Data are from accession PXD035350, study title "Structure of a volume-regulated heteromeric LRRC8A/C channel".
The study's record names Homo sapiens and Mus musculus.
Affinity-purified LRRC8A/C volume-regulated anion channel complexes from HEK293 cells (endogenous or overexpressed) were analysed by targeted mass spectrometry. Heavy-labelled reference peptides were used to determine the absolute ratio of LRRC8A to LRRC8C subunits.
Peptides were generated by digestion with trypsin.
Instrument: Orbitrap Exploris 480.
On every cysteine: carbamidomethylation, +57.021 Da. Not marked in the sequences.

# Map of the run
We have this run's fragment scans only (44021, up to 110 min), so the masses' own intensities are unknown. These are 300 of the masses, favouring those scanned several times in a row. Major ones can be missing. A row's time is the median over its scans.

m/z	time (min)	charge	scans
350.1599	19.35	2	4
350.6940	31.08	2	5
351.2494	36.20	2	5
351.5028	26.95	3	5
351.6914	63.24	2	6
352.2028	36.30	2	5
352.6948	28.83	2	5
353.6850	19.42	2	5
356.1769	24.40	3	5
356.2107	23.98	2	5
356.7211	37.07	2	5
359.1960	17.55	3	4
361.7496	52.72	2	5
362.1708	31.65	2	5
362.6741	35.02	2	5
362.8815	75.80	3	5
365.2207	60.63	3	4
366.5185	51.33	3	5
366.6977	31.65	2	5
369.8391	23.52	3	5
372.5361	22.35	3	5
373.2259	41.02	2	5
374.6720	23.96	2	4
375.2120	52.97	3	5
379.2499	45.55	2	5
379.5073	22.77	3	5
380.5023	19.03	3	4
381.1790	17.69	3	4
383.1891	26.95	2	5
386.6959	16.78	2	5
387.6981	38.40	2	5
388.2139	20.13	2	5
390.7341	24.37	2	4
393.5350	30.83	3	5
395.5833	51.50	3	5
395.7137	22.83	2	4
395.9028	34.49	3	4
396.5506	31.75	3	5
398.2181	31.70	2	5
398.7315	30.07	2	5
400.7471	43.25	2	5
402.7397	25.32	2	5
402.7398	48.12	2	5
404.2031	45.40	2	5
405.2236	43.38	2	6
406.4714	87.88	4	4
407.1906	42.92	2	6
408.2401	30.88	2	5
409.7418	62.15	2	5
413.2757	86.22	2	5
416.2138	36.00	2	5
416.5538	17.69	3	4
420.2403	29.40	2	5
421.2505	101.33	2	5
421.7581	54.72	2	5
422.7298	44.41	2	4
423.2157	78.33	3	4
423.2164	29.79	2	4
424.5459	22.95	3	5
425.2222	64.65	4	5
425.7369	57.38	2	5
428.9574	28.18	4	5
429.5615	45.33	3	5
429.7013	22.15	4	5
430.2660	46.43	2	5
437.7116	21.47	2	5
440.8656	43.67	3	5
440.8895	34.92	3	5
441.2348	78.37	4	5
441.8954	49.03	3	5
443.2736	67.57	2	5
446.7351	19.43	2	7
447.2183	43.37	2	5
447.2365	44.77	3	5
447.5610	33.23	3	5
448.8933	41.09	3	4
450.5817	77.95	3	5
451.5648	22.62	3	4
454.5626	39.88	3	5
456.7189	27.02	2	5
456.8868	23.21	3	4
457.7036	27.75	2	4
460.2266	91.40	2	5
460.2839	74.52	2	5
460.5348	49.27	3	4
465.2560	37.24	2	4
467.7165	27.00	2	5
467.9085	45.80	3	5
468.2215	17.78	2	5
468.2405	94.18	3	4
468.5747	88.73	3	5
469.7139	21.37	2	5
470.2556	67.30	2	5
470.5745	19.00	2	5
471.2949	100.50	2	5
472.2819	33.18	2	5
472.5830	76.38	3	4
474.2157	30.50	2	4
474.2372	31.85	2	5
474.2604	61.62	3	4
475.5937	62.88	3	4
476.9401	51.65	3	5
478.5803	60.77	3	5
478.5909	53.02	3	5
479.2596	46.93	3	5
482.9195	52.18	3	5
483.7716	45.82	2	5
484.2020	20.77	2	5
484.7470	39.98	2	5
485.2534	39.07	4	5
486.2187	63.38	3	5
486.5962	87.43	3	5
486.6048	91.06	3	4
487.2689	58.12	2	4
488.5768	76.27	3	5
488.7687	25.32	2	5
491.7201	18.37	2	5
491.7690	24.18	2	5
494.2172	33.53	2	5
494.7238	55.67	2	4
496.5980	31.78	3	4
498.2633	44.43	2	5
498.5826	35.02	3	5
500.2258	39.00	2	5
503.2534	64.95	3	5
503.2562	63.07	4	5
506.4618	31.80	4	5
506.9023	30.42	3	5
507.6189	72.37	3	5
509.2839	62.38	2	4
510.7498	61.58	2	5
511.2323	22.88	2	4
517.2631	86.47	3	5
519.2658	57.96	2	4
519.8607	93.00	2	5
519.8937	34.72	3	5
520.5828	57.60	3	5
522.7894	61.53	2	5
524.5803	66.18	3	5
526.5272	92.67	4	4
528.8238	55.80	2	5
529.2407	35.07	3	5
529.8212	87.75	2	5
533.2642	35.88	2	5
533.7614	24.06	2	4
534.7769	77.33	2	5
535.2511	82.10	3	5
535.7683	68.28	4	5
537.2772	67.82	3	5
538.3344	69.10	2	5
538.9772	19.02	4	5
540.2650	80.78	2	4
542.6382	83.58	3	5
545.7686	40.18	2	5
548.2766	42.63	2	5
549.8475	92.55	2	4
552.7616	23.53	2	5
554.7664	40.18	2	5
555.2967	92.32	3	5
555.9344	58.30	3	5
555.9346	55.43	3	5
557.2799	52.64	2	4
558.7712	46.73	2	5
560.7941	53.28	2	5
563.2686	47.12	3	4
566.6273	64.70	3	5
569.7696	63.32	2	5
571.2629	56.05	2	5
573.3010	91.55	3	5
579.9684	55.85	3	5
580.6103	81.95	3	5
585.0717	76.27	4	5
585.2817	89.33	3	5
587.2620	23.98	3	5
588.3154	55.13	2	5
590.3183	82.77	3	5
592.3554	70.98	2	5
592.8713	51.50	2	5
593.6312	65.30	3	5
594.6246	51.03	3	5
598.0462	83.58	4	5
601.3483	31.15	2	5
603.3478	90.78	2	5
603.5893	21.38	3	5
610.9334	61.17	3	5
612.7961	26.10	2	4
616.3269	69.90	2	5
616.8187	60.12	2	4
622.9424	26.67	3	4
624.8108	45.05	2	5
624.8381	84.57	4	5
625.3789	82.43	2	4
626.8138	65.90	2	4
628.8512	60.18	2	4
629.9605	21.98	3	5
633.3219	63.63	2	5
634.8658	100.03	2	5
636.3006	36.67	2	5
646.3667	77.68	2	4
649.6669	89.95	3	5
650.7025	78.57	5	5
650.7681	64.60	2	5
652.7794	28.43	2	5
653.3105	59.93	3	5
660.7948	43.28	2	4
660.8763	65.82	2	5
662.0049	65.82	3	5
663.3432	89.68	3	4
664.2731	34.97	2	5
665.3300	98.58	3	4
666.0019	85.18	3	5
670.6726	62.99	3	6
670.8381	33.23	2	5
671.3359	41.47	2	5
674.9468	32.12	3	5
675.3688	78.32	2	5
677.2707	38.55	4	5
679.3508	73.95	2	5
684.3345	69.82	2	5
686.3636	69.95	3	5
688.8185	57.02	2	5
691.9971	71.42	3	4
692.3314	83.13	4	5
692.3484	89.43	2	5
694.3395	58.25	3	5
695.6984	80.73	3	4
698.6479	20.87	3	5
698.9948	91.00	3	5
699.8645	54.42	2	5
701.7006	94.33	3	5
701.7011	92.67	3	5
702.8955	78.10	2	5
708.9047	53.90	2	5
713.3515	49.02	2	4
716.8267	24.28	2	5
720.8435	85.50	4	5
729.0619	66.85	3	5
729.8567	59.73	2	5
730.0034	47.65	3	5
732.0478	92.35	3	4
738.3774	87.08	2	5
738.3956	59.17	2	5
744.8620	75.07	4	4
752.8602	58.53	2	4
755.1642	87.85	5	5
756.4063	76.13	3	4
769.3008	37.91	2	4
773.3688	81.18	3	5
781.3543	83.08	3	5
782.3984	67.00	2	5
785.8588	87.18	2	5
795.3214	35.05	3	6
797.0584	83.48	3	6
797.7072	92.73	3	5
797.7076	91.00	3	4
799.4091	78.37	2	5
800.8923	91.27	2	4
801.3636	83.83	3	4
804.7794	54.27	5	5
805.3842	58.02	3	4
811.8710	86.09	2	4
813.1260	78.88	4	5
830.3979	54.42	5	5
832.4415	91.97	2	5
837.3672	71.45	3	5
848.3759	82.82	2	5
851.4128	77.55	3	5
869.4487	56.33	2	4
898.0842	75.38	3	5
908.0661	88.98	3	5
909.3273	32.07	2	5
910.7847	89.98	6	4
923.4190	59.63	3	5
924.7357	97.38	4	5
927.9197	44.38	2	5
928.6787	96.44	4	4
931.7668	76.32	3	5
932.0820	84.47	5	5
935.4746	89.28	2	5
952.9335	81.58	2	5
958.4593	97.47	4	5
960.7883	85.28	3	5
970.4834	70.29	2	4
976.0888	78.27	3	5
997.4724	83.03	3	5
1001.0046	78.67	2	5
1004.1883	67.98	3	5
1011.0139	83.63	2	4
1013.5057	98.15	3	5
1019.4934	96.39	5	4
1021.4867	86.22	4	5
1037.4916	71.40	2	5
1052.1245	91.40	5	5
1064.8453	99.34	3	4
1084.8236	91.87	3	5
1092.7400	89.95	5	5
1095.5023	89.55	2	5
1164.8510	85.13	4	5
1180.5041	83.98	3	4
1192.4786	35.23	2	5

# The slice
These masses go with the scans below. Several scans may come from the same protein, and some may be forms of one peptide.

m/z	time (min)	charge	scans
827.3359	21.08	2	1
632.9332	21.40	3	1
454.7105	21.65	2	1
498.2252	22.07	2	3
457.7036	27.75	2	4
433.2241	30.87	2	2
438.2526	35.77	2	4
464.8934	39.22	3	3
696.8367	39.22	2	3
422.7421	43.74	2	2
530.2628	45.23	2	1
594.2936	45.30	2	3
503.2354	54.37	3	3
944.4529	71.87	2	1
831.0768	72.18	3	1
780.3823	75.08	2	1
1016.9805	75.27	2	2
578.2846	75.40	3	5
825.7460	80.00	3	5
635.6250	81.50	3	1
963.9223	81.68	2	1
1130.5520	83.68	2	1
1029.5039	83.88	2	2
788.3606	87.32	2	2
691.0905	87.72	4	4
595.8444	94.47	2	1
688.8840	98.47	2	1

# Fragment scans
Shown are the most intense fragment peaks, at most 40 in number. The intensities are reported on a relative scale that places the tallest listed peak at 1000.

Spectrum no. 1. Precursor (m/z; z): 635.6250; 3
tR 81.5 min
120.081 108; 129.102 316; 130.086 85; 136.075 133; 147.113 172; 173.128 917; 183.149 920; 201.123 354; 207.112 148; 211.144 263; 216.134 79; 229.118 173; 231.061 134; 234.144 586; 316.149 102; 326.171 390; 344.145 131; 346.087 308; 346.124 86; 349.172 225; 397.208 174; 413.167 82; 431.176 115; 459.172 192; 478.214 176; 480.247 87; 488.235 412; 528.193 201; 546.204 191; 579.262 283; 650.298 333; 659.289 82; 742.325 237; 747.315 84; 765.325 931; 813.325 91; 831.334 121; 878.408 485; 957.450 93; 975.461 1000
Annotated peaks:
m/z 147.113: y1
m/z 234.144: y2
m/z 349.172: y3
m/z 478.214: y4
m/z 579.262: y5
m/z 650.298: y6
m/z 765.325: y7
m/z 878.408: y8
m/z 975.461: y9
m/z 488.235: y9++
m/z 201.123: b2
m/z 316.149: b3
m/z 431.176: b4
m/z 546.204: b5
m/z 659.289: b6
m/z 831.334: b8
m/z 129.102: y1-H2O
m/z 130.086: y1-NH3
m/z 216.134: y2-H2O
m/z 747.315: y7-H2O
m/z 957.450: y9-H2O
m/z 413.167: b4-H2O
m/z 528.193: b5-H2O
m/z 813.325: b8-H2O
m/z 173.128: a2
m/z 183.149: PL-CO internal
m/z 211.144: PL internal
m/z 229.118: LD internal
m/z 231.061: DD internal
m/z 326.171: PLD internal
m/z 344.145: LDD internal
m/z 346.087: DDD internal
m/z 346.124: TED internal
m/z 397.208: PLDA internal
m/z 459.172: LDDD internal
Best candidate: SLDDDLDGVPLDATEDSK - 99%
Source protein: U2 snRNP-associated SURP motif-containing protein (U2SURP, O15042)

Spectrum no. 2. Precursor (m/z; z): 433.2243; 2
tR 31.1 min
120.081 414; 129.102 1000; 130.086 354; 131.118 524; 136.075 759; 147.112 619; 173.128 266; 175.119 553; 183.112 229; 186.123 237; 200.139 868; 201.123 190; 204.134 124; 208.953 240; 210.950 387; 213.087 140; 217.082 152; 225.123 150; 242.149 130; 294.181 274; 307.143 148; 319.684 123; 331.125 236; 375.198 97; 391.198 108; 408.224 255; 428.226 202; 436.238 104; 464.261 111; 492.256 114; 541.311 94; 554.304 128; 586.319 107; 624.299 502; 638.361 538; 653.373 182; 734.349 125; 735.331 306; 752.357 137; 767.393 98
Annotated peaks:
m/z 147.112: y1
m/z 294.181: y2
m/z 408.224: y3
m/z 624.299: y5
m/z 752.357: y6
m/z 242.149: b2
m/z 129.102: y1-H2O
m/z 130.086: y1-NH3
m/z 391.198: y3-NH3
m/z 734.349: y6-H2O
m/z 735.331: y6-NH3
m/z 225.123: b2-NH3
m/z 331.125: SEN internal
m/z 120.081: immonium F
Best candidate: LQSENFK - 99%
Source protein: U2 snRNP-associated SURP motif-containing protein (U2SURP, O15042)

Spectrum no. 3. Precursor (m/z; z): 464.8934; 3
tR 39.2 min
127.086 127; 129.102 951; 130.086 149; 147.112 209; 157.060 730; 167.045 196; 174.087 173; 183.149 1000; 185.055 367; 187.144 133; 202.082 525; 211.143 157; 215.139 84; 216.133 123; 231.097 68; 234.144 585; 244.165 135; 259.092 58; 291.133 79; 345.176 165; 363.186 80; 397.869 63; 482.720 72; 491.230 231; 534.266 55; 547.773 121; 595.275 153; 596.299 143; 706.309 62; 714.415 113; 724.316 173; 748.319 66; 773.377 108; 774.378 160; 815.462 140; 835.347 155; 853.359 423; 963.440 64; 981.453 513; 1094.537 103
Annotated peaks:
m/z 147.112: y1
m/z 234.144: y2
m/z 363.186: y3
m/z 595.275: y5
m/z 724.316: y6
m/z 853.359: y7
m/z 981.453: y8
m/z 491.230: y8++
m/z 1094.537: y9
m/z 547.773: y9++
m/z 596.299: y10++
m/z 397.869: y10+++
m/z 202.082: b2
m/z 129.102: y1-H2O
m/z 130.086: y1-NH3
m/z 216.133: y2-H2O
m/z 345.176: y3-H2O
m/z 706.309: y6-H2O
m/z 835.347: y7-H2O
m/z 963.440: y8-H2O
m/z 482.720: y8-NH3++
m/z 185.055: b2-NH3
m/z 174.087: a2
m/z 183.149: PI-CO internal
m/z 211.143: PI internal
m/z 231.097: TE internal
m/z 259.092: EE internal
Best candidate: SNPIKEEMTESK - 99%
Source protein: U2 snRNP-associated SURP motif-containing protein (U2SURP, O15042)

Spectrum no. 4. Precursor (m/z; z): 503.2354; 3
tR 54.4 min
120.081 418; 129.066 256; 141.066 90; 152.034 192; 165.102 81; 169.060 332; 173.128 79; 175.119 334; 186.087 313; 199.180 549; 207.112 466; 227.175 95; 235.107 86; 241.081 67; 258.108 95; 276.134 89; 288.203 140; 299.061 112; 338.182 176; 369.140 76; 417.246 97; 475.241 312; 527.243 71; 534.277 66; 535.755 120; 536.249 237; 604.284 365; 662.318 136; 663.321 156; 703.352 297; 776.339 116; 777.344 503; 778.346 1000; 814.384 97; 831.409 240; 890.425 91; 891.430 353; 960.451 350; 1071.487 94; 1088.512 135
Annotated peaks:
m/z 175.119: y1
m/z 338.182: y2
m/z 475.241: y3
m/z 604.284: y4
m/z 703.352: y5
m/z 831.409: y6
m/z 960.451: y7
m/z 1088.512: y8
m/z 186.087: b2
m/z 814.384: y6-NH3
m/z 1071.487: y8-NH3
m/z 535.755: y8-H2O++
m/z 536.249: y8-NH3++
m/z 169.060: b2-NH3
m/z 207.112: SF-CO internal
m/z 235.107: SF internal
m/z 258.108: QE internal
m/z 276.134: FQ internal
m/z 120.081: immonium F
Best candidate: GQSFQEQVEHYR - 99%
Source protein: U2 snRNP-associated SURP motif-containing protein (U2SURP, O15042)

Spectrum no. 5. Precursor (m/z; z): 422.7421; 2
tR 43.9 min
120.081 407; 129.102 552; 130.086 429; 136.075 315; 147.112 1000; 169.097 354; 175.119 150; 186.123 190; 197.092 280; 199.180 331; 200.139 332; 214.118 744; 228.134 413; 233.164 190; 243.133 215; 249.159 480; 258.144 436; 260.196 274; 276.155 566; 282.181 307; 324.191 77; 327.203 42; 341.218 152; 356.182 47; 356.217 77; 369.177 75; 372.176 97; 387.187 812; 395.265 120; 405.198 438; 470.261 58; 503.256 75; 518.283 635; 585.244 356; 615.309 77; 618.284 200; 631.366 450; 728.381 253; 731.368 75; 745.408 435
Annotated peaks:
m/z 147.112: y1
m/z 276.155: y2
m/z 405.198: y3
m/z 518.283: y4
m/z 631.366: y5
m/z 745.408: y6
m/z 214.118: b2
m/z 327.203: b3
m/z 129.102: y1-H2O
m/z 130.086: y1-NH3
m/z 258.144: y2-H2O
m/z 387.187: y3-H2O
m/z 728.381: y6-NH3
m/z 197.092: b2-NH3
m/z 186.123: a2
m/z 200.139: NI-CO internal
m/z 228.134: NI internal
m/z 243.133: IE internal
m/z 341.218: NII internal
m/z 356.217: IIE internal
m/z 372.176: IEE internal
m/z 470.261: NIIE internal
Best candidate: VNIIEEK - 99%
Source protein: U2 snRNP-associated SURP motif-containing protein (U2SURP, O15042)

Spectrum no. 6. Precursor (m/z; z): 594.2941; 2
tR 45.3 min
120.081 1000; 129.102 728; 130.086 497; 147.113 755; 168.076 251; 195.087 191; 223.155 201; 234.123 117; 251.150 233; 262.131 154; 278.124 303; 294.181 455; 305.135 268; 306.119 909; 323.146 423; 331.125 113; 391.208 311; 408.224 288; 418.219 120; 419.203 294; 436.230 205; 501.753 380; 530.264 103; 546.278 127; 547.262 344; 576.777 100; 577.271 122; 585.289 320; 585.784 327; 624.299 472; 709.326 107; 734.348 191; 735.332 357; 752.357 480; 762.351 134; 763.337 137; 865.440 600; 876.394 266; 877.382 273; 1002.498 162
Compared with scan 2, the neutral mass is about 322.14 Da heavier. Recurring here: scan 2's y1, y2, y3, y5 and y6.
Annotated peaks:
m/z 147.113: y1
m/z 294.181: y2
m/z 408.224: y3
m/z 624.299: y5
m/z 752.357: y6
m/z 865.440: y7
m/z 1002.498: y8
m/z 501.753: y8++
m/z 530.264: y9++
m/z 323.146: b3
m/z 436.230: b4
m/z 129.102: y1-H2O
m/z 130.086: y1-NH3
m/z 734.348: y6-H2O
m/z 735.332: y6-NH3
m/z 168.076: b2-H2O
m/z 305.135: b3-H2O
m/z 306.119: b3-NH3
m/z 418.219: b4-H2O
m/z 419.203: b4-NH3
m/z 546.278: b5-H2O
m/z 547.262: b5-NH3
m/z 762.351: b7-H2O
m/z 763.337: b7-NH3
m/z 876.394: b8-H2O
m/z 877.382: b8-NH3
m/z 585.289: precursor-H2O++
m/z 585.784: precursor-NH3++
m/z 195.087: GH internal
m/z 223.155: HL-CO internal
m/z 251.150: HL internal
m/z 331.125: SEN internal
m/z 120.081: immonium F
Best candidate: QGHLQSENFK - 99%
Source protein: U2 snRNP-associated SURP motif-containing protein (U2SURP, O15042)

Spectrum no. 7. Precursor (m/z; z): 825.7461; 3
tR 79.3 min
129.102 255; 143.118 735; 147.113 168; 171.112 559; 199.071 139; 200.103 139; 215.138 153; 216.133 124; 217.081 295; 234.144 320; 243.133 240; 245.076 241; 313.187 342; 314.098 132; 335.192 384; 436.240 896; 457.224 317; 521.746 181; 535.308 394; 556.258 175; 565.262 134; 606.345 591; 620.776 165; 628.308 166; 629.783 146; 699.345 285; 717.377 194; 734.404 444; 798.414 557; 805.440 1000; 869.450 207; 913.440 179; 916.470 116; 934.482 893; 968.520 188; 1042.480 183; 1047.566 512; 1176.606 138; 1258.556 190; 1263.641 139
Annotated peaks:
m/z 147.113: y1
m/z 234.144: y2
m/z 335.192: y3
m/z 436.240: y4
m/z 535.308: y5
m/z 606.345: y6
m/z 734.404: y7
m/z 805.440: y8
m/z 934.482: y9
m/z 1047.566: y10
m/z 1176.606: y11
m/z 1263.641: y12
m/z 171.112: b2
m/z 798.414: b7
m/z 869.450: b8
m/z 968.520: b9
m/z 129.102: y1-H2O
m/z 216.133: y2-H2O
m/z 717.377: y7-NH3
m/z 916.470: y9-H2O
m/z 143.118: a2
m/z 199.071: ES-H2O internal
m/z 200.103: AQ internal
m/z 215.138: EL-CO internal
m/z 217.081: ES internal
m/z 243.133: EL internal
m/z 245.076: DE internal
m/z 313.187: PSK internal
m/z 628.308: PSKWE internal
m/z 699.345: PSKWEA internal
Best candidate: VAPSKWEAVDESELEAQAVTTSK - 99%
Source protein: U2 snRNP-associated SURP motif-containing protein (U2SURP, O15042)

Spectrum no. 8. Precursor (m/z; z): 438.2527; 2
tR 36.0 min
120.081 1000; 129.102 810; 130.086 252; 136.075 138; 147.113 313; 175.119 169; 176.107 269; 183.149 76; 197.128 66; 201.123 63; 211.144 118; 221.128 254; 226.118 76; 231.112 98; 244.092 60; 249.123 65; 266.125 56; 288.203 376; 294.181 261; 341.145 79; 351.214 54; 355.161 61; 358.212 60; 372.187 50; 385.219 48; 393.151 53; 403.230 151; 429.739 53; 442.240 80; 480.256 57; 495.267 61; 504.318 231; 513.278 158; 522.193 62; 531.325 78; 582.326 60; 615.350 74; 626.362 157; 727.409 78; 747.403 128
Annotated peaks:
m/z 147.113: y1
m/z 294.181: y2
m/z 504.318: y4
m/z 747.403: y6
m/z 372.187: b3
m/z 582.326: b5
m/z 129.102: y1-H2O
m/z 130.086: y1-NH3
m/z 615.350: y5-H2O
m/z 226.118: b2-NH3
m/z 355.161: b3-NH3
m/z 429.739: precursor-NH3++
m/z 183.149: PI-CO internal
m/z 211.144: PI internal
m/z 244.092: NE internal
m/z 341.145: NEP internal
m/z 358.212: PIF internal
m/z 120.081: immonium F
Best candidate: KNEPIFK - 98%
Source protein: U2 snRNP-associated SURP motif-containing protein (U2SURP, O15042)

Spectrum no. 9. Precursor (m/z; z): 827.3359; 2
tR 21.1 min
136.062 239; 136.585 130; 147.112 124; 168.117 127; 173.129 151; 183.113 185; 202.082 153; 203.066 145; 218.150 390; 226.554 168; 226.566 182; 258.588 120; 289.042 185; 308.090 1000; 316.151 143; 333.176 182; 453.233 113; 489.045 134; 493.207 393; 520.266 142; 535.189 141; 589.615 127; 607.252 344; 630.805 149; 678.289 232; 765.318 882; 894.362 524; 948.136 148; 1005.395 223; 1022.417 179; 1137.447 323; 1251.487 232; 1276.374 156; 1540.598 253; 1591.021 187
Annotated peaks:
m/z 147.112: y1
m/z 218.150: y2
m/z 333.176: y3
m/z 493.207: y4
m/z 607.252: y5
m/z 678.289: y6
m/z 765.318: y7
m/z 894.362: y8
m/z 1022.417: y9
m/z 1137.447: y10
m/z 1251.487: y11
m/z 1540.598: y14
m/z 316.151: b3
m/z 1005.395: y9-NH3
m/z 183.113: b2-H2O
m/z 173.129: a2
m/z 202.082: SN internal
m/z 203.066: SD internal
Best candidate: ISDSNDQESANCDAK - 99%
Source protein: General transcription factor 3C polypeptide 3 (GTF3C3, Q9Y5Q9)

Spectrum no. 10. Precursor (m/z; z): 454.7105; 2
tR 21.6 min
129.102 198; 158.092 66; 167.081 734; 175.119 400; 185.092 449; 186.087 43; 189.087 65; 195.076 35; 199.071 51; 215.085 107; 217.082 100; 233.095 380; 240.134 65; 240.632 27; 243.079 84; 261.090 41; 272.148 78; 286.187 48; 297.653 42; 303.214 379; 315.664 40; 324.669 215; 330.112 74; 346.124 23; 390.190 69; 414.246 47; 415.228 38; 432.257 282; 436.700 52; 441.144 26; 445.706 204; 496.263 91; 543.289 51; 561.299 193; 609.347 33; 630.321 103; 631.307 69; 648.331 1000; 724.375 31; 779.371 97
Annotated peaks:
m/z 175.119: y1
m/z 303.214: y2
m/z 432.257: y3
m/z 561.299: y4
m/z 648.331: y5
m/z 324.669: y5++
m/z 779.371: y6
m/z 390.190: y6++
m/z 261.090: b2
m/z 158.092: y1-NH3
m/z 286.187: y2-NH3
m/z 414.246: y3-H2O
m/z 415.228: y3-NH3
m/z 543.289: y4-H2O
m/z 272.148: y4-H2O++
m/z 630.321: y5-H2O
m/z 631.307: y5-NH3
m/z 315.664: y5-H2O++
m/z 243.079: b2-H2O
m/z 330.112: b3-H2O
m/z 233.095: a2
m/z 445.706: precursor-H2O++
m/z 189.087: SE-CO internal
m/z 199.071: SE-H2O internal
m/z 217.082: SE internal
m/z 346.124: SEE internal
Best candidate: EMSEEKR - 99%
Source protein: U2 snRNP-associated SURP motif-containing protein (U2SURP, O15042)

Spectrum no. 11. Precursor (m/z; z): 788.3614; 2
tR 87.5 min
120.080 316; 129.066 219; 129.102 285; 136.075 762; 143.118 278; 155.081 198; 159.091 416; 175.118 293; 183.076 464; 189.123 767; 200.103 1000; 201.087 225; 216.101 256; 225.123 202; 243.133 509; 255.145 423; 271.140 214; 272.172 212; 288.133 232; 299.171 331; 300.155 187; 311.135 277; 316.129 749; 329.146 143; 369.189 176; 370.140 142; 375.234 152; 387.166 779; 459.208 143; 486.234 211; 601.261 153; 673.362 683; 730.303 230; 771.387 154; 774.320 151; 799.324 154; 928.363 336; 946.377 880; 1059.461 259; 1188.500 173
Annotated peaks:
m/z 189.123: y2
m/z 316.129: b2
m/z 387.166: b3
m/z 486.234: b4
m/z 601.261: b5
m/z 730.303: b6
m/z 946.377: b8
m/z 1059.461: b9
m/z 1188.500: b10
m/z 299.171: y3-H2O
m/z 300.155: y3-NH3
m/z 799.324: b7-H2O
m/z 928.363: b8-H2O
m/z 288.133: a2
m/z 183.076: EA-H2O internal
m/z 200.103: AQ internal
m/z 201.087: EA internal
m/z 225.123: EL-H2O internal
m/z 243.133: EL internal
m/z 271.140: AQA internal
m/z 311.135: EAQ-H2O internal
m/z 329.146: EAQ internal
m/z 459.208: ESEL internal
m/z 159.091: immonium W
Best candidate: WEAVDESELEAQAV - 99%
Source protein: U2 snRNP-associated SURP motif-containing protein (U2SURP, O15042)

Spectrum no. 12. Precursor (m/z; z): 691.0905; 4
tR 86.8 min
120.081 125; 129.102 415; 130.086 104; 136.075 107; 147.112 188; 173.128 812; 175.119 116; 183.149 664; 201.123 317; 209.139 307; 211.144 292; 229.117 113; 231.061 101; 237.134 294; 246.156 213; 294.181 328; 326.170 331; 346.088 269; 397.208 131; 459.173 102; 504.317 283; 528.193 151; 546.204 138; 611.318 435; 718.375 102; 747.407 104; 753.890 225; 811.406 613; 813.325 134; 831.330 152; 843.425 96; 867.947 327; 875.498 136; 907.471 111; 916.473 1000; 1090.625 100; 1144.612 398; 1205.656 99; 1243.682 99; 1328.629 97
Against scan 1, the neutral mass is about 856.48 Da heavier. Recurring here: that scan's b2, b5, b8 and y1. Moved by the same mass, divided by the ion's charge: that scan's y2 to 1090.625 (y9 here), y3 to 1205.656 (y10 here), y9++ to 916.473 (y16++ here).
Annotated peaks:
m/z 147.112: y1
m/z 294.181: y2
m/z 504.317: y4
m/z 747.407: y6
m/z 875.498: y7
m/z 1090.625: y9
m/z 1205.656: y10
m/z 718.375: y12++
m/z 753.890: y13++
m/z 811.406: y14++
m/z 867.947: y15++
m/z 916.473: y16++
m/z 611.318: y16+++
m/z 201.123: b2
m/z 546.204: b5
m/z 831.330: b8
m/z 129.102: y1-H2O
m/z 130.086: y1-NH3
m/z 907.471: y16-H2O++
m/z 528.193: b5-H2O
m/z 813.325: b8-H2O
m/z 173.128: a2
m/z 183.149: PL-CO internal
m/z 211.144: PL internal
m/z 229.117: LD internal
m/z 231.061: DD internal
m/z 326.170: PLD internal
m/z 346.088: DDD internal
m/z 397.208: PLDA internal
m/z 459.173: LDDD internal
m/z 120.081: immonium F
Best candidate: SLDDDLDGVPLDATEDSKKNEPIFK - 99%
Source protein: U2 snRNP-associated SURP motif-containing protein (U2SURP, O15042)

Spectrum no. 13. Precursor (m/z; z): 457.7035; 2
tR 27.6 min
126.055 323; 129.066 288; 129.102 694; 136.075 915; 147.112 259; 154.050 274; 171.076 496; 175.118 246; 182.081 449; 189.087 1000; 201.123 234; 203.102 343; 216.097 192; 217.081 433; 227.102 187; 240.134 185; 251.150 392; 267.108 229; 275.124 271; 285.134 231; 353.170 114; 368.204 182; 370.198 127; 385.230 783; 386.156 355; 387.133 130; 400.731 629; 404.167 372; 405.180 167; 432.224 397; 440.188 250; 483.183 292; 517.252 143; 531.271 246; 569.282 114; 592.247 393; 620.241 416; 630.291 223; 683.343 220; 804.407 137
Annotated peaks:
m/z 182.081: y1
m/z 432.224: y3
m/z 569.282: y4
m/z 217.081: b2
m/z 483.183: b4
m/z 620.241: b5
m/z 405.180: y6-H2O++
m/z 189.087: a2
m/z 592.247: a5
m/z 386.156: EHH-H2O internal
m/z 404.167: EHH internal
m/z 517.252: EHHL internal
m/z 136.075: immonium Y
Best candidate: SEEHHLY - 95%
Source protein: U2 snRNP-associated SURP motif-containing protein (U2SURP, O15042)

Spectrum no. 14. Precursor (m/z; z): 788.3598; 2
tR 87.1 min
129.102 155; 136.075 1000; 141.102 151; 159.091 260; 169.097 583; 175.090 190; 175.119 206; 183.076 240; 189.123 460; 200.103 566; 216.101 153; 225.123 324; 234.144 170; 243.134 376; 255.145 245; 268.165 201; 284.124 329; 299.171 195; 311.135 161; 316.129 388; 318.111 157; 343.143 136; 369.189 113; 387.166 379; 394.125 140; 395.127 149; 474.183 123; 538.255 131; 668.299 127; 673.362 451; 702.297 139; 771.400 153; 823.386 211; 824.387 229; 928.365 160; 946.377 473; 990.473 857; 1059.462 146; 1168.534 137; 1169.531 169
Same precursor as scan 11 and at about the same time. Shared peaks include that scan's b2, b3, b8, b9 and y2.
Annotated peaks:
m/z 189.123: y2
m/z 316.129: b2
m/z 387.166: b3
m/z 946.377: b8
m/z 1059.462: b9
m/z 299.171: y3-H2O
m/z 928.365: b8-H2O
m/z 159.091: immonium W
Best candidate: WEAVDESELEAQAV - 85%
Source protein: U2 snRNP-associated SURP motif-containing protein (U2SURP, O15042)

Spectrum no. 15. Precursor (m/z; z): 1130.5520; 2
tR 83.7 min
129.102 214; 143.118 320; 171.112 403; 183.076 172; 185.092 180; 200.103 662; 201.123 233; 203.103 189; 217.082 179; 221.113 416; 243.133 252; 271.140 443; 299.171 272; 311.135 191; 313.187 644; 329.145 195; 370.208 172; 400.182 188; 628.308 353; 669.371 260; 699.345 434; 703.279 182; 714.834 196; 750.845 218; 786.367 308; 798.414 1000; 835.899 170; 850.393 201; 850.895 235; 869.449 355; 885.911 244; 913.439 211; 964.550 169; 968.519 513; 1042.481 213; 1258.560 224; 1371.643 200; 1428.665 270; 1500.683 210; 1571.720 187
Compared with scan 7, the neutral mass is about 215.13 Da lighter. The peaks in common include scan 7's b2, b7, b8 and b9. Moved by the same mass: that scan's y4 to 221.113 (y2 here).
Annotated peaks:
m/z 221.113: y2
m/z 171.112: b2
m/z 669.371: b6
m/z 798.414: b7
m/z 869.449: b8
m/z 968.519: b9
m/z 1428.665: b13
m/z 714.834: b13++
m/z 835.899: b15++
m/z 203.103: y2-H2O
m/z 143.118: a2
m/z 271.140: AQA internal
m/z 299.171: QAV internal
m/z 311.135: EAQ-H2O internal
m/z 313.187: PSK internal
m/z 329.145: EAQ internal
m/z 370.208: AQAV internal
m/z 400.182: EAQA internal
m/z 628.308: PSKWE internal
m/z 699.345: PSKWEA internal
Best candidate: VAPSKWEAVDESELEAQAVTT - 90%
Source protein: U2 snRNP-associated SURP motif-containing protein (U2SURP, O15042)

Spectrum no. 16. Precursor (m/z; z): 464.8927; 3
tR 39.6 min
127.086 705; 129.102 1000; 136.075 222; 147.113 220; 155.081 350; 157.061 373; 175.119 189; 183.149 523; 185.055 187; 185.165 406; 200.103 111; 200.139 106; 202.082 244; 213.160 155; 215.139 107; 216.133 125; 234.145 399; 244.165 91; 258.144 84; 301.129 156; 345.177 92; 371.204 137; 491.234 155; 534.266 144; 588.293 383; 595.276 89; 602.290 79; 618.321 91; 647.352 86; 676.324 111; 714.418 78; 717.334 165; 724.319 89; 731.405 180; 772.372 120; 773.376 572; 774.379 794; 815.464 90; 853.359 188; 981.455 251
The same precursor as scan 3 and at about the same time. Recurring here: that scan's b2, y1, y2, y5, y6, y7, y8 and y8++.
Annotated peaks:
m/z 147.113: y1
m/z 234.145: y2
m/z 595.276: y5
m/z 724.319: y6
m/z 853.359: y7
m/z 981.455: y8
m/z 491.234: y8++
m/z 202.082: b2
m/z 129.102: y1-H2O
m/z 216.133: y2-H2O
m/z 345.177: y3-H2O
m/z 185.055: b2-NH3
Best candidate: SNPIKEEMTESK - 99%
Source protein: U2 snRNP-associated SURP motif-containing protein (U2SURP, O15042)

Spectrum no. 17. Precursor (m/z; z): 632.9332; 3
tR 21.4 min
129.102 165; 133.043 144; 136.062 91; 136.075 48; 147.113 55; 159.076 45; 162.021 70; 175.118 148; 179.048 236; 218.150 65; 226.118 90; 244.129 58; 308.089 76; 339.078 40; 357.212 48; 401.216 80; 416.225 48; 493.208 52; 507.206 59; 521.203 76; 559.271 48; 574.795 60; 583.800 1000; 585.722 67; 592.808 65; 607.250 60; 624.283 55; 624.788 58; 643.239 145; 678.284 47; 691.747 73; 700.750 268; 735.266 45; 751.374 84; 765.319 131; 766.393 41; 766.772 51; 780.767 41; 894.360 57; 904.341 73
Relative to scan 9, this peptide measures about 243.12 Da heavier. Recurring here: scan 9's y1, y2, y4, y5, y6, y7 and y8. Moved by the same mass: scan 9's b3 to 559.271 (b5 here).
Annotated peaks:
m/z 147.113: y1
m/z 218.150: y2
m/z 493.208: y4
m/z 607.250: y5
m/z 678.284: y6
m/z 765.319: y7
m/z 894.360: y8
m/z 244.129: b2
m/z 357.212: b3
m/z 559.271: b5
m/z 129.102: y1-H2O
m/z 226.118: b2-H2O
m/z 133.043: immonium C(cam)
Best candidate: DKISDSNDQESANCDAK - 99%
Source protein: General transcription factor 3C polypeptide 3 (GTF3C3, Q9Y5Q9)

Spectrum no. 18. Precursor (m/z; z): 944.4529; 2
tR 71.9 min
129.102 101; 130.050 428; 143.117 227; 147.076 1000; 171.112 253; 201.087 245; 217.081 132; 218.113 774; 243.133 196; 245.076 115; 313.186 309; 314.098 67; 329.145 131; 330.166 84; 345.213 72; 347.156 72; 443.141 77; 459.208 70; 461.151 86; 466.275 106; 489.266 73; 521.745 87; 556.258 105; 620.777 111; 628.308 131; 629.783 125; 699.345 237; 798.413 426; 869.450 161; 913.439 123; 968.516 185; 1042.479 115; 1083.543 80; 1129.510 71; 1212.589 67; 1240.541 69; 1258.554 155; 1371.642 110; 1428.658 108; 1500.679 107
Relative to scan 15, the neutral mass is about 372.20 Da lighter. The peaks in common include scan 15's b2, b7, b8, b9 and b13.
Annotated peaks:
m/z 147.076: y1
m/z 218.113: y2
m/z 347.156: y3
m/z 171.112: b2
m/z 798.413: b7
m/z 869.450: b8
m/z 968.516: b9
m/z 1083.543: b10
m/z 1212.589: b11
m/z 1428.658: b13
m/z 130.050: y1-NH3
m/z 201.087: y2-NH3
m/z 329.145: y3-H2O
m/z 143.117: a2
m/z 217.081: ES internal
m/z 243.133: EL internal
m/z 245.076: DE internal
m/z 313.186: PSK internal
m/z 330.166: SEL internal
m/z 459.208: ESEL internal
m/z 461.151: DESE internal
m/z 628.308: PSKWE internal
m/z 699.345: PSKWEA internal
Best candidate: VAPSKWEAVDESELEAQ - 99%
Source protein: U2 snRNP-associated SURP motif-containing protein (U2SURP, O15042)

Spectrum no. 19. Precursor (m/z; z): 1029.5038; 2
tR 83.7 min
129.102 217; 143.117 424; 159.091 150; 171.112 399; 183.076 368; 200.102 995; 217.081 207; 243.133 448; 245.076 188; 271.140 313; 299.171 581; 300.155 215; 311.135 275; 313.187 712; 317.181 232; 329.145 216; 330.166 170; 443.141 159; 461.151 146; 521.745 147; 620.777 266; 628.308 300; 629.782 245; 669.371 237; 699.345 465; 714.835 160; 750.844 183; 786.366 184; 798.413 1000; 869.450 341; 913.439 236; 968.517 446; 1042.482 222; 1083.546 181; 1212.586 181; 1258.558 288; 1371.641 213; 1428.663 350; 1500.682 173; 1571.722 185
Compared with scan 18, the neutral mass is about 170.10 Da heavier. Shared peaks include scan 18's b2, b7, b8, b9, b10, b11 and b13. Moved by the same mass: that scan's y1 to 317.181 (y3 here).
Annotated peaks:
m/z 317.181: y3
m/z 171.112: b2
m/z 669.371: b6
m/z 798.413: b7
m/z 869.450: b8
m/z 968.517: b9
m/z 1083.546: b10
m/z 1212.586: b11
m/z 1428.663: b13
m/z 714.835: b13++
m/z 299.171: y3-H2O
m/z 300.155: y3-NH3
m/z 143.117: a2
m/z 271.140: AQA internal
m/z 311.135: EAQ-H2O internal
m/z 313.187: PSK internal
m/z 329.145: EAQ internal
m/z 330.166: SEL internal
m/z 461.151: DESE internal
m/z 628.308: PSKWE internal
m/z 699.345: PSKWEA internal
m/z 159.091: immonium W
Best candidate: VAPSKWEAVDESELEAQAV - 99%
Source protein: U2 snRNP-associated SURP motif-containing protein (U2SURP, O15042)

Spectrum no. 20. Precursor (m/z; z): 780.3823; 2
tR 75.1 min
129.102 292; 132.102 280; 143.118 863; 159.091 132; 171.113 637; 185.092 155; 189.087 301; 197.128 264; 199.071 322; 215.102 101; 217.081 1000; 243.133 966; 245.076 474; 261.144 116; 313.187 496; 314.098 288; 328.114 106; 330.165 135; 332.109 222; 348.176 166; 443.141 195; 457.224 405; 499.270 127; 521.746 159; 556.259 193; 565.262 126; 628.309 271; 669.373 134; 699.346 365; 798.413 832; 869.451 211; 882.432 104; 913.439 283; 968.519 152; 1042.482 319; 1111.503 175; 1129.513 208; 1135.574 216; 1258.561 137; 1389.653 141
Relative to scan 18, this peptide measures about 328.14 Da lighter. Recurring here: scan 18's b2, b7, b8 and b9.
Annotated peaks:
m/z 132.102: y1
m/z 261.144: y2
m/z 348.176: y3
m/z 1389.653: y12
m/z 171.113: b2
m/z 669.373: b6
m/z 798.413: b7
m/z 869.451: b8
m/z 968.519: b9
m/z 243.133: y2-H2O
m/z 330.165: y3-H2O
m/z 143.118: a2
m/z 313.187: PSK internal
m/z 314.098: DES-H2O internal
m/z 332.109: DES internal
m/z 499.270: PSKW internal
m/z 628.309: PSKWE internal
m/z 699.346: PSKWEA internal
m/z 159.091: immonium W
Best candidate: VAPSKWEAVDESEL - 99%
Source protein: U2 snRNP-associated SURP motif-containing protein (U2SURP, O15042)

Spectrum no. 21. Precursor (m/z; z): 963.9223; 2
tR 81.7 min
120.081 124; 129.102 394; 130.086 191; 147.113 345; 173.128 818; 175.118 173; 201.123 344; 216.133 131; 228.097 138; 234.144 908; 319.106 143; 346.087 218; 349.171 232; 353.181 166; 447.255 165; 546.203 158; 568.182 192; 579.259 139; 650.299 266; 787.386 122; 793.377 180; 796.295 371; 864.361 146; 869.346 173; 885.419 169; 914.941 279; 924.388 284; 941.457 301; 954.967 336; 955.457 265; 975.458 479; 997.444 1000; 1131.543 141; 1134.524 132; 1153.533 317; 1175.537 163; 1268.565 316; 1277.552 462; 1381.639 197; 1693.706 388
Against scan 1, the neutral mass is about 21.98 Da heavier. Shared peaks include that scan's b2, b5, y1, y2, y3, y5, y6 and y9.
Annotated peaks:
m/z 147.113: y1
m/z 234.144: y2
m/z 349.171: y3
m/z 579.259: y5
m/z 650.299: y6
m/z 975.458: y9
m/z 1131.543: y11
m/z 1268.565: y12
m/z 1381.639: y13
m/z 201.123: b2
m/z 546.203: b5
m/z 796.295: b7
m/z 1277.552: b12
m/z 1693.706: b16
m/z 129.102: y1-H2O
m/z 130.086: y1-NH3
m/z 216.133: y2-H2O
m/z 173.128: a2
m/z 346.087: DDD internal
Best candidate: SLDDDLDGVPLDATEDSK with a sodium ion in place of a proton (+21.982 Da); the site is not settled - 90%
Source protein: U2 snRNP-associated SURP motif-containing protein (U2SURP, O15042)

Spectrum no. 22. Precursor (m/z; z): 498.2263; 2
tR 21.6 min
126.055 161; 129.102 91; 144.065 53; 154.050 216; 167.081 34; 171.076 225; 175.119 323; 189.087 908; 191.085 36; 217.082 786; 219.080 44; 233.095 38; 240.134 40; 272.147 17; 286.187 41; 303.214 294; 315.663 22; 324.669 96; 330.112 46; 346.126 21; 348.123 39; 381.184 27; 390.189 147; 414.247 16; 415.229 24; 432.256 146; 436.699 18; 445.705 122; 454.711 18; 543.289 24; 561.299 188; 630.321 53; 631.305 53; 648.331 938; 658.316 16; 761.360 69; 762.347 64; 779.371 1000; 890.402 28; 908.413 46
Compared with scan 10, this peptide measures about 87.03 Da heavier. Shared peaks include that scan's y1, y2, y3, y4, y5, y5++, y6 and y6++. Moved by the same mass: scan 10's b2 to 348.123 (b3 here).
Annotated peaks:
m/z 175.119: y1
m/z 303.214: y2
m/z 432.256: y3
m/z 561.299: y4
m/z 648.331: y5
m/z 324.669: y5++
m/z 779.371: y6
m/z 390.189: y6++
m/z 908.413: y7
m/z 454.711: y7++
m/z 217.082: b2
m/z 348.123: b3
m/z 286.187: y2-NH3
m/z 414.247: y3-H2O
m/z 415.229: y3-NH3
m/z 543.289: y4-H2O
m/z 272.147: y4-H2O++
m/z 630.321: y5-H2O
m/z 631.305: y5-NH3
m/z 315.663: y5-H2O++
m/z 761.360: y6-H2O
m/z 762.347: y6-NH3
m/z 381.184: y6-H2O++
m/z 890.402: y7-H2O
m/z 445.705: y7-H2O++
m/z 330.112: b3-H2O
m/z 189.087: a2
m/z 191.085: MS-CO internal
m/z 219.080: MS internal
m/z 346.126: SEE internal
Best candidate: SEMSEEKR - 99%
Source protein: U2 snRNP-associated SURP motif-containing protein (U2SURP, O15042)

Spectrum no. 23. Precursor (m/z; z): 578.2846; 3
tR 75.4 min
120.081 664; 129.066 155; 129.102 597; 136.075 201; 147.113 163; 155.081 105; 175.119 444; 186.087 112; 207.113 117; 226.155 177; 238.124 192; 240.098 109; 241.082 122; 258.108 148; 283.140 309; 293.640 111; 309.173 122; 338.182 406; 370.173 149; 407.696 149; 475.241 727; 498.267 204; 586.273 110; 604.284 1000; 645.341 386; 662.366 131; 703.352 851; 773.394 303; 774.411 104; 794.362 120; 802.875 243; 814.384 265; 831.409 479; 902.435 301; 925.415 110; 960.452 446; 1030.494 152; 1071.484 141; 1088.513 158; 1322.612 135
Against scan 4, the neutral mass is about 225.15 Da heavier. Recurring here: scan 4's y1, y2, y3, y4, y5, y6, y7 and y8.
Annotated peaks:
m/z 175.119: y1
m/z 338.182: y2
m/z 475.241: y3
m/z 238.124: y3++
m/z 604.284: y4
m/z 703.352: y5
m/z 831.409: y6
m/z 960.452: y7
m/z 1088.513: y8
m/z 1322.612: y10
m/z 802.875: y13++
m/z 226.155: b2
m/z 498.267: b5
m/z 645.341: b6
m/z 773.394: b7
m/z 902.435: b8
m/z 1030.494: b9
m/z 586.273: y4-H2O
m/z 293.640: y4-H2O++
m/z 814.384: y6-NH3
m/z 407.696: y6-NH3++
m/z 1071.484: y8-NH3
m/z 794.362: y13-NH3++
m/z 155.081: PG internal
m/z 186.087: GQ internal
m/z 240.098: QE-H2O internal
m/z 258.108: QE internal
m/z 283.140: PGQ internal
m/z 370.173: PGQS internal
m/z 120.081: immonium F
m/z 136.075: immonium Y
Best candidate: KPGQSFQEQVEHYR - 99%
Source protein: U2 snRNP-associated SURP motif-containing protein (U2SURP, O15042)

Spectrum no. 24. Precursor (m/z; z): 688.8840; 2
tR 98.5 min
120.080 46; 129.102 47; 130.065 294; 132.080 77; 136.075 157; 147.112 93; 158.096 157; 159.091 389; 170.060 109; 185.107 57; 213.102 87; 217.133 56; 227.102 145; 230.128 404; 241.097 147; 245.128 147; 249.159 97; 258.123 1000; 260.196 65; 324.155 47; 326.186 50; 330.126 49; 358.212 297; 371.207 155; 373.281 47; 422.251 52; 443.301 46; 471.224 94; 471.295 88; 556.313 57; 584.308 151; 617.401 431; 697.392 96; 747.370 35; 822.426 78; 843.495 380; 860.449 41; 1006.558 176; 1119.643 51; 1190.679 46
Annotated peaks:
m/z 147.112: y1
m/z 260.196: y2
m/z 373.281: y3
m/z 617.401: y5
m/z 843.495: y7
m/z 422.251: y7++
m/z 1006.558: y8
m/z 1119.643: y9
m/z 1190.679: y10
m/z 258.123: b2
m/z 371.207: b3
m/z 129.102: y1-H2O
m/z 230.128: a2
m/z 217.133: PF-CO internal
m/z 227.102: PE internal
m/z 245.128: PF internal
m/z 324.155: PEP internal
m/z 358.212: PFL internal
m/z 471.224: PEPF internal
m/z 471.295: PFLI internal
m/z 584.308: PEPFL internal
m/z 697.392: PEPFLI internal
m/z 120.080: immonium F
m/z 136.075: immonium Y
m/z 159.091: immonium W
Best candidate: WAIYPEPFLIK - 99%
Source protein: U2 snRNP-associated SURP motif-containing protein (U2SURP, O15042)

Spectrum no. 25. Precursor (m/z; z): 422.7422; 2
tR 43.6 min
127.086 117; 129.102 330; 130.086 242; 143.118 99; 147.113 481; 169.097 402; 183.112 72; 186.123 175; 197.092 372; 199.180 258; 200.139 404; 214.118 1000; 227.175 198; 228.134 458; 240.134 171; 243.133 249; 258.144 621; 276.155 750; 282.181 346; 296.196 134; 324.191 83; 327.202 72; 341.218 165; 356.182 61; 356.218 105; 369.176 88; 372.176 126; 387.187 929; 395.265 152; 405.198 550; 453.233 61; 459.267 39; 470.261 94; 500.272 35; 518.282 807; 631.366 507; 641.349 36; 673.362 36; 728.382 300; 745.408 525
Same precursor as scan 5 and at about the same time. Recurring here: scan 5's b2, b3, y1, y2, y3, y4, y5 and y6.
Annotated peaks:
m/z 147.113: y1
m/z 276.155: y2
m/z 405.198: y3
m/z 518.282: y4
m/z 631.366: y5
m/z 745.408: y6
m/z 214.118: b2
m/z 327.202: b3
m/z 129.102: y1-H2O
m/z 130.086: y1-NH3
m/z 258.144: y2-H2O
m/z 387.187: y3-H2O
m/z 500.272: y4-H2O
m/z 728.382: y6-NH3
m/z 197.092: b2-NH3
m/z 186.123: a2
m/z 199.180: II-CO internal
m/z 200.139: NI-CO internal
m/z 227.175: II internal
m/z 228.134: NI internal
m/z 243.133: IE internal
m/z 341.218: NII internal
m/z 356.218: IIE internal
m/z 372.176: IEE internal
m/z 470.261: NIIE internal
Best candidate: VNIIEEK - 99%
Source protein: U2 snRNP-associated SURP motif-containing protein (U2SURP, O15042)

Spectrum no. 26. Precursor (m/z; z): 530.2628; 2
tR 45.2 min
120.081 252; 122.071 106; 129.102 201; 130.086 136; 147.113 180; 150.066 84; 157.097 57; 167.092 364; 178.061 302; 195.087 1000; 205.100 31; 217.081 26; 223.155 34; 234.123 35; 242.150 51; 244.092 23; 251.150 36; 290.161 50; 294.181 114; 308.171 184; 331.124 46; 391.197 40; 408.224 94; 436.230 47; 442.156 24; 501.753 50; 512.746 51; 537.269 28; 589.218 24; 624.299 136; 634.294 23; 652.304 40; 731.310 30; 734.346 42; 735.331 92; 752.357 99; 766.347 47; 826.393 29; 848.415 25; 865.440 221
Relative to scan 6, this peptide measures about 128.06 Da lighter. Shared peaks include scan 6's y1, y2, y3, y5, y6, y7 and y8++. Shifted by that mass: that scan's b3 to 195.087 (b2 here), b4 to 308.171 (b3 here).
Annotated peaks:
m/z 147.113: y1
m/z 294.181: y2
m/z 408.224: y3
m/z 537.269: y4
m/z 624.299: y5
m/z 752.357: y6
m/z 865.440: y7
m/z 501.753: y8++
m/z 195.087: b2
m/z 308.171: b3
m/z 436.230: b4
m/z 652.304: b6
m/z 766.347: b7
m/z 129.102: y1-H2O
m/z 130.086: y1-NH3
m/z 391.197: y3-NH3
m/z 734.346: y6-H2O
m/z 735.331: y6-NH3
m/z 848.415: y7-NH3
m/z 290.161: b3-H2O
m/z 634.294: b6-H2O
m/z 167.092: a2
m/z 217.081: SE internal
m/z 223.155: HL-CO internal
m/z 242.150: LQ internal
m/z 244.092: EN internal
m/z 251.150: HL internal
m/z 331.124: SEN internal
m/z 120.081: immonium F
Best candidate: GHLQSENFK - 99%
Source protein: U2 snRNP-associated SURP motif-containing protein (U2SURP, O15042)

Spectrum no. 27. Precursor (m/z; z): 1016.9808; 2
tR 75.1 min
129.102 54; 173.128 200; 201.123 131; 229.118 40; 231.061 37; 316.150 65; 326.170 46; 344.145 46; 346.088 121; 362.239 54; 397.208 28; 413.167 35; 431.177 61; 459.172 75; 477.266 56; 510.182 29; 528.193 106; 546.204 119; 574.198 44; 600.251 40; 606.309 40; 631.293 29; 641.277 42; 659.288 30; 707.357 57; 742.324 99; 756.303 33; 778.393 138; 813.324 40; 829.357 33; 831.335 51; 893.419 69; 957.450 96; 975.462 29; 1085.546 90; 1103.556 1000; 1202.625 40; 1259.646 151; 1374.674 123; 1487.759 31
Compared with scan 1, this peptide measures about 128.09 Da heavier. Shared peaks include that scan's b2, b3, b4, b5, b6 and b8. Moved by the same mass: scan 1's y2 to 362.239 (y3 here), y3 to 477.266 (y4 here), y4 to 606.309 (y5 here), y5 to 707.357 (y6 here), y6 to 778.393 (y7 here).
Annotated peaks:
m/z 362.239: y3
m/z 477.266: y4
m/z 606.309: y5
m/z 707.357: y6
m/z 778.393: y7
m/z 893.419: y8
m/z 1103.556: y10
m/z 1202.625: y11
m/z 1259.646: y12
m/z 1374.674: y13
m/z 1487.759: y14
m/z 201.123: b2
m/z 316.150: b3
m/z 431.177: b4
m/z 546.204: b5
m/z 659.288: b6
m/z 831.335: b8
m/z 129.102: y1-H2O
m/z 1085.546: y10-H2O
m/z 413.167: b4-H2O
m/z 528.193: b5-H2O
m/z 641.277: b6-H2O
m/z 756.303: b7-H2O
m/z 813.324: b8-H2O
m/z 173.128: a2
m/z 631.293: a6
m/z 229.118: LD internal
m/z 231.061: DD internal
m/z 326.170: PLD internal
m/z 344.145: LDD internal
m/z 346.088: DDD internal
m/z 397.208: PLDA internal
m/z 459.172: LDDD internal
Best candidate: SLDDDLDGVPLDATEDSKK - 99%
Source protein: U2 snRNP-associated SURP motif-containing protein (U2SURP, O15042)

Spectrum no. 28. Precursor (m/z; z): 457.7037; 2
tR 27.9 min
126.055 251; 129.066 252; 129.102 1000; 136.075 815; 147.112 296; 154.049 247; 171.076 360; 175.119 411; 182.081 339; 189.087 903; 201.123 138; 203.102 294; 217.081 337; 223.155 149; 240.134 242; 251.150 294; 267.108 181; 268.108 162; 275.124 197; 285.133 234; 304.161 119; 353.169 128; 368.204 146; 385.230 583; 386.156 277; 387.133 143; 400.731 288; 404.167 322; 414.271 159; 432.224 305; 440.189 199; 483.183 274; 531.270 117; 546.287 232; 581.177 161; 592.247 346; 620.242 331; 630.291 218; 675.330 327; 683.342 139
Same precursor as scan 13 and at about the same time. Recurring here: that scan's b2, b4, b5, y1 and y3.
Annotated peaks:
m/z 182.081: y1
m/z 432.224: y3
m/z 217.081: b2
m/z 483.183: b4
m/z 620.242: b5
m/z 189.087: a2
m/z 592.247: a5
m/z 386.156: EHH-H2O internal
m/z 404.167: EHH internal
m/z 136.075: immonium Y
Best candidate: SEEHHLY - 85%
Source protein: U2 snRNP-associated SURP motif-containing protein (U2SURP, O15042)

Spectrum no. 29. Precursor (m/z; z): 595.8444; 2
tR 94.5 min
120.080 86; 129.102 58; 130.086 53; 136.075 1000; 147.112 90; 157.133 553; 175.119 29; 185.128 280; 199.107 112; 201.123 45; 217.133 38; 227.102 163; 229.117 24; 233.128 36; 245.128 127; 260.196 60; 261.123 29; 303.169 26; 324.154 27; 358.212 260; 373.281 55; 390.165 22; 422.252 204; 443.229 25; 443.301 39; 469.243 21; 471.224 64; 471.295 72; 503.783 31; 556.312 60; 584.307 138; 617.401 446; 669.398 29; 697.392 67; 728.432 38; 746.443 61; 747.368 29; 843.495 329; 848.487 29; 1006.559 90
Compared with scan 24, this peptide measures about 186.08 Da lighter. Shared peaks include scan 24's y1, y2, y3, y5, y7, y7++ and y8. Moved by the same mass: that scan's b3 to 185.128 (b2 here).
Annotated peaks:
m/z 147.112: y1
m/z 260.196: y2
m/z 373.281: y3
m/z 617.401: y5
m/z 746.443: y6
m/z 843.495: y7
m/z 422.252: y7++
m/z 1006.559: y8
m/z 503.783: y8++
m/z 185.128: b2
m/z 129.102: y1-H2O
m/z 130.086: y1-NH3
m/z 728.432: y6-H2O
m/z 157.133: a2
m/z 199.107: PE-CO internal
m/z 217.133: PF-CO internal
m/z 227.102: PE internal
m/z 233.128: YP-CO internal
m/z 245.128: PF internal
m/z 261.123: YP internal
m/z 324.154: PEP internal
m/z 358.212: PFL internal
m/z 390.165: YPE internal
m/z 471.224: PEPF internal
m/z 471.295: PFLI internal
m/z 584.307: PEPFL internal
m/z 697.392: PEPFLI internal
m/z 120.080: immonium F
m/z 136.075: immonium Y
Best candidate: AIYPEPFLIK - 99%
Source protein: U2 snRNP-associated SURP motif-containing protein (U2SURP, O15042)

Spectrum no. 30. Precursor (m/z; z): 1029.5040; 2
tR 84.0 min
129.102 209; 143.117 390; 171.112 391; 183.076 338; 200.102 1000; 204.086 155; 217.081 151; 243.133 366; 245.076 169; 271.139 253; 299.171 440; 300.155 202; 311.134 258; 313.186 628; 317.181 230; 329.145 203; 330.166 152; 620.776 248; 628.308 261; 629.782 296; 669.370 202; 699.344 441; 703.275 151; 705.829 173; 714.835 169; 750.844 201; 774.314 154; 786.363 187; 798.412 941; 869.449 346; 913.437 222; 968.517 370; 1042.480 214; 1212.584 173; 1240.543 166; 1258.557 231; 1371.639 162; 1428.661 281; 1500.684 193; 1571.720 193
The same precursor as scan 19 and at about the same time. Recurring here: scan 19's b6, b7, b8, b9, b11, b13, b13++ and y3.
Annotated peaks:
m/z 317.181: y3
m/z 171.112: b2
m/z 669.370: b6
m/z 798.412: b7
m/z 869.449: b8
m/z 968.517: b9
m/z 1212.584: b11
m/z 1428.661: b13
m/z 714.835: b13++
m/z 299.171: y3-H2O
m/z 300.155: y3-NH3
m/z 705.829: b13-H2O++
m/z 143.117: a2
m/z 271.139: AQA internal
m/z 311.134: EAQ-H2O internal
m/z 313.186: PSK internal
m/z 329.145: EAQ internal
m/z 330.166: SEL internal
m/z 628.308: PSKWE internal
m/z 699.344: PSKWEA internal
Best candidate: VAPSKWEAVDESELEAQAV - 90%
Source protein: U2 snRNP-associated SURP motif-containing protein (U2SURP, O15042)

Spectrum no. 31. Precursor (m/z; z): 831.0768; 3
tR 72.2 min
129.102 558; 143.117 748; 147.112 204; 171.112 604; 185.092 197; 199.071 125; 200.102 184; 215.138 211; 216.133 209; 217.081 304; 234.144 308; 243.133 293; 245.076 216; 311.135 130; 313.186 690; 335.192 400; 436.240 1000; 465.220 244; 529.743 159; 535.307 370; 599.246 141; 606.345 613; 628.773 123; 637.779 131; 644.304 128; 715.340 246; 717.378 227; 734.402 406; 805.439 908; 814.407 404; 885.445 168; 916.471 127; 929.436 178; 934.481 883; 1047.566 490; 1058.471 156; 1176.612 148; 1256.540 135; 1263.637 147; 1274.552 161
Compared with scan 7, this peptide measures about 15.99 Da heavier. The peaks in common include that scan's y5, y6, y7, y8, y9, y10, y11 and y12. Moved by the same mass: that scan's b7 to 814.407, b8 to 885.445.
Annotated peaks:
m/z 147.112: y1
m/z 234.144: y2
m/z 335.192: y3
m/z 436.240: y4
m/z 535.307: y5
m/z 606.345: y6
m/z 734.402: y7
m/z 805.439: y8
m/z 934.481: y9
m/z 1047.566: y10
m/z 1176.612: y11
m/z 1263.637: y12
m/z 171.112: b2
m/z 814.407: b7
m/z 885.445: b8
m/z 129.102: y1-H2O
m/z 216.133: y2-H2O
m/z 717.378: y7-NH3
m/z 916.471: y9-H2O
m/z 143.117: a2
m/z 185.092: PS internal
m/z 199.071: ES-H2O internal
m/z 200.102: AQ internal
m/z 215.138: EL-CO internal
m/z 217.081: ES internal
m/z 243.133: EL internal
m/z 245.076: DE internal
m/z 313.186: PSK internal
m/z 644.304: PSKW(+15.99)E internal
m/z 715.340: PSKW(+15.99)EA internal
Best candidate: VAPSKW(+15.99)EAVDESELEAQAVTTSK - 70%
Source protein: U2 snRNP-associated SURP motif-containing protein (U2SURP, O15042), if the peptide is right

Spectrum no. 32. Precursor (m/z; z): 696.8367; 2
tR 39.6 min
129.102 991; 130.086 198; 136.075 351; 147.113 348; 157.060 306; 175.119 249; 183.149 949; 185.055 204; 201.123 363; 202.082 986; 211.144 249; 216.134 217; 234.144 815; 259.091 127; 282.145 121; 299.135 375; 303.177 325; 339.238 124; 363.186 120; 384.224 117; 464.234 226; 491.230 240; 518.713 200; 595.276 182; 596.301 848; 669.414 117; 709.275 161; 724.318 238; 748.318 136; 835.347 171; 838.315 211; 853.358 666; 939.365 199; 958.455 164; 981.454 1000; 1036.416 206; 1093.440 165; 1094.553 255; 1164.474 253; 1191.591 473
The same neutral mass as scan 3, at another charge and at about the same time. Recurring here: that scan's y2, y3, y5, y6, y7, y8, y8++ and y10++.
Annotated peaks:
m/z 147.113: y1
m/z 234.144: y2
m/z 363.186: y3
m/z 464.234: y4
m/z 595.276: y5
m/z 724.318: y6
m/z 853.358: y7
m/z 981.454: y8
m/z 491.230: y8++
m/z 1191.591: y10
m/z 596.301: y10++
m/z 202.082: b2
m/z 299.135: b3
m/z 129.102: y1-H2O
m/z 130.086: y1-NH3
m/z 216.134: y2-H2O
m/z 835.347: y7-H2O
m/z 185.055: b2-NH3
m/z 183.149: PI-CO internal
m/z 211.144: PI internal
m/z 259.091: EE internal
m/z 339.238: PIK internal
Best candidate: SNPIKEEMTESK - 99%
Source protein: U2 snRNP-associated SURP motif-containing protein (U2SURP, O15042)

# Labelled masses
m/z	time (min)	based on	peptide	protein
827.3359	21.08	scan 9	ISDSNDQESANCDAK	GTF3C3
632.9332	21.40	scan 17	DKISDSNDQESANCDAK	GTF3C3
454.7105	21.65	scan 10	EMSEEKR	U2SURP
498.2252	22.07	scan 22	SEMSEEKR	U2SURP
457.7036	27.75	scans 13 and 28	SEEHHLY	U2SURP
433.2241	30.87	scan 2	LQSENFK	U2SURP
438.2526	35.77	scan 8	KNEPIFK	U2SURP
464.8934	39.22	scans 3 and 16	SNPIKEEMTESK	U2SURP
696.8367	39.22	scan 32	SNPIKEEMTESK	U2SURP
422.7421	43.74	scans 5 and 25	VNIIEEK	U2SURP
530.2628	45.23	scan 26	GHLQSENFK	U2SURP
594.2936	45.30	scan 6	QGHLQSENFK	U2SURP
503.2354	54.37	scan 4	GQSFQEQVEHYR	U2SURP
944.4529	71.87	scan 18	VAPSKWEAVDESELEAQ	U2SURP
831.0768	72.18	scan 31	VAPSKW(+15.99)EAVDESELEAQAVTTSK (uncertain)	U2SURP, if the peptide is right
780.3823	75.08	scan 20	VAPSKWEAVDESEL	U2SURP
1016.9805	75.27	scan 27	SLDDDLDGVPLDATEDSKK	U2SURP
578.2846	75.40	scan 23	KPGQSFQEQVEHYR	U2SURP
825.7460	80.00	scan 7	VAPSKWEAVDESELEAQAVTTSK	U2SURP
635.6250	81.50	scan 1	SLDDDLDGVPLDATEDSK	U2SURP
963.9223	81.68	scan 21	SLDDDLDGVPLDATEDSK + a sodium ion in place of a proton (+21.982 Da) (site open)	U2SURP
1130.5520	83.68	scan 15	VAPSKWEAVDESELEAQAVTT	U2SURP
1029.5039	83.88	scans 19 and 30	VAPSKWEAVDESELEAQAV	U2SURP
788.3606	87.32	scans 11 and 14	WEAVDESELEAQAV	U2SURP
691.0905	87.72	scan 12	SLDDDLDGVPLDATEDSKKNEPIFK	U2SURP
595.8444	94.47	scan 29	AIYPEPFLIK	U2SURP
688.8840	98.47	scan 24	WAIYPEPFLIK	U2SURP

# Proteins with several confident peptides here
- Scans 1, 2, 3, 4, 5, 6, 7, 8, 10, 11, 12, 13, 14, 15, 16, 18, 19, 20, 21, 22, 23, 24, 25, 26, 27, 28, 29, 30 and 32: 22 peptides of U2 snRNP-associated SURP motif-containing protein (U2SURP, O15042). These scans cover residues 638-647, 660-670, 679-685, 731-778, 811-829, 834-841 and 866-879 of its 1029 residues. Scan 31 may belong here too.
- Scans 9 and 17: 2 peptides of General transcription factor 3C polypeptide 3 (GTF3C3, Q9Y5Q9). These scans cover residues 594-610 of its 886 residues.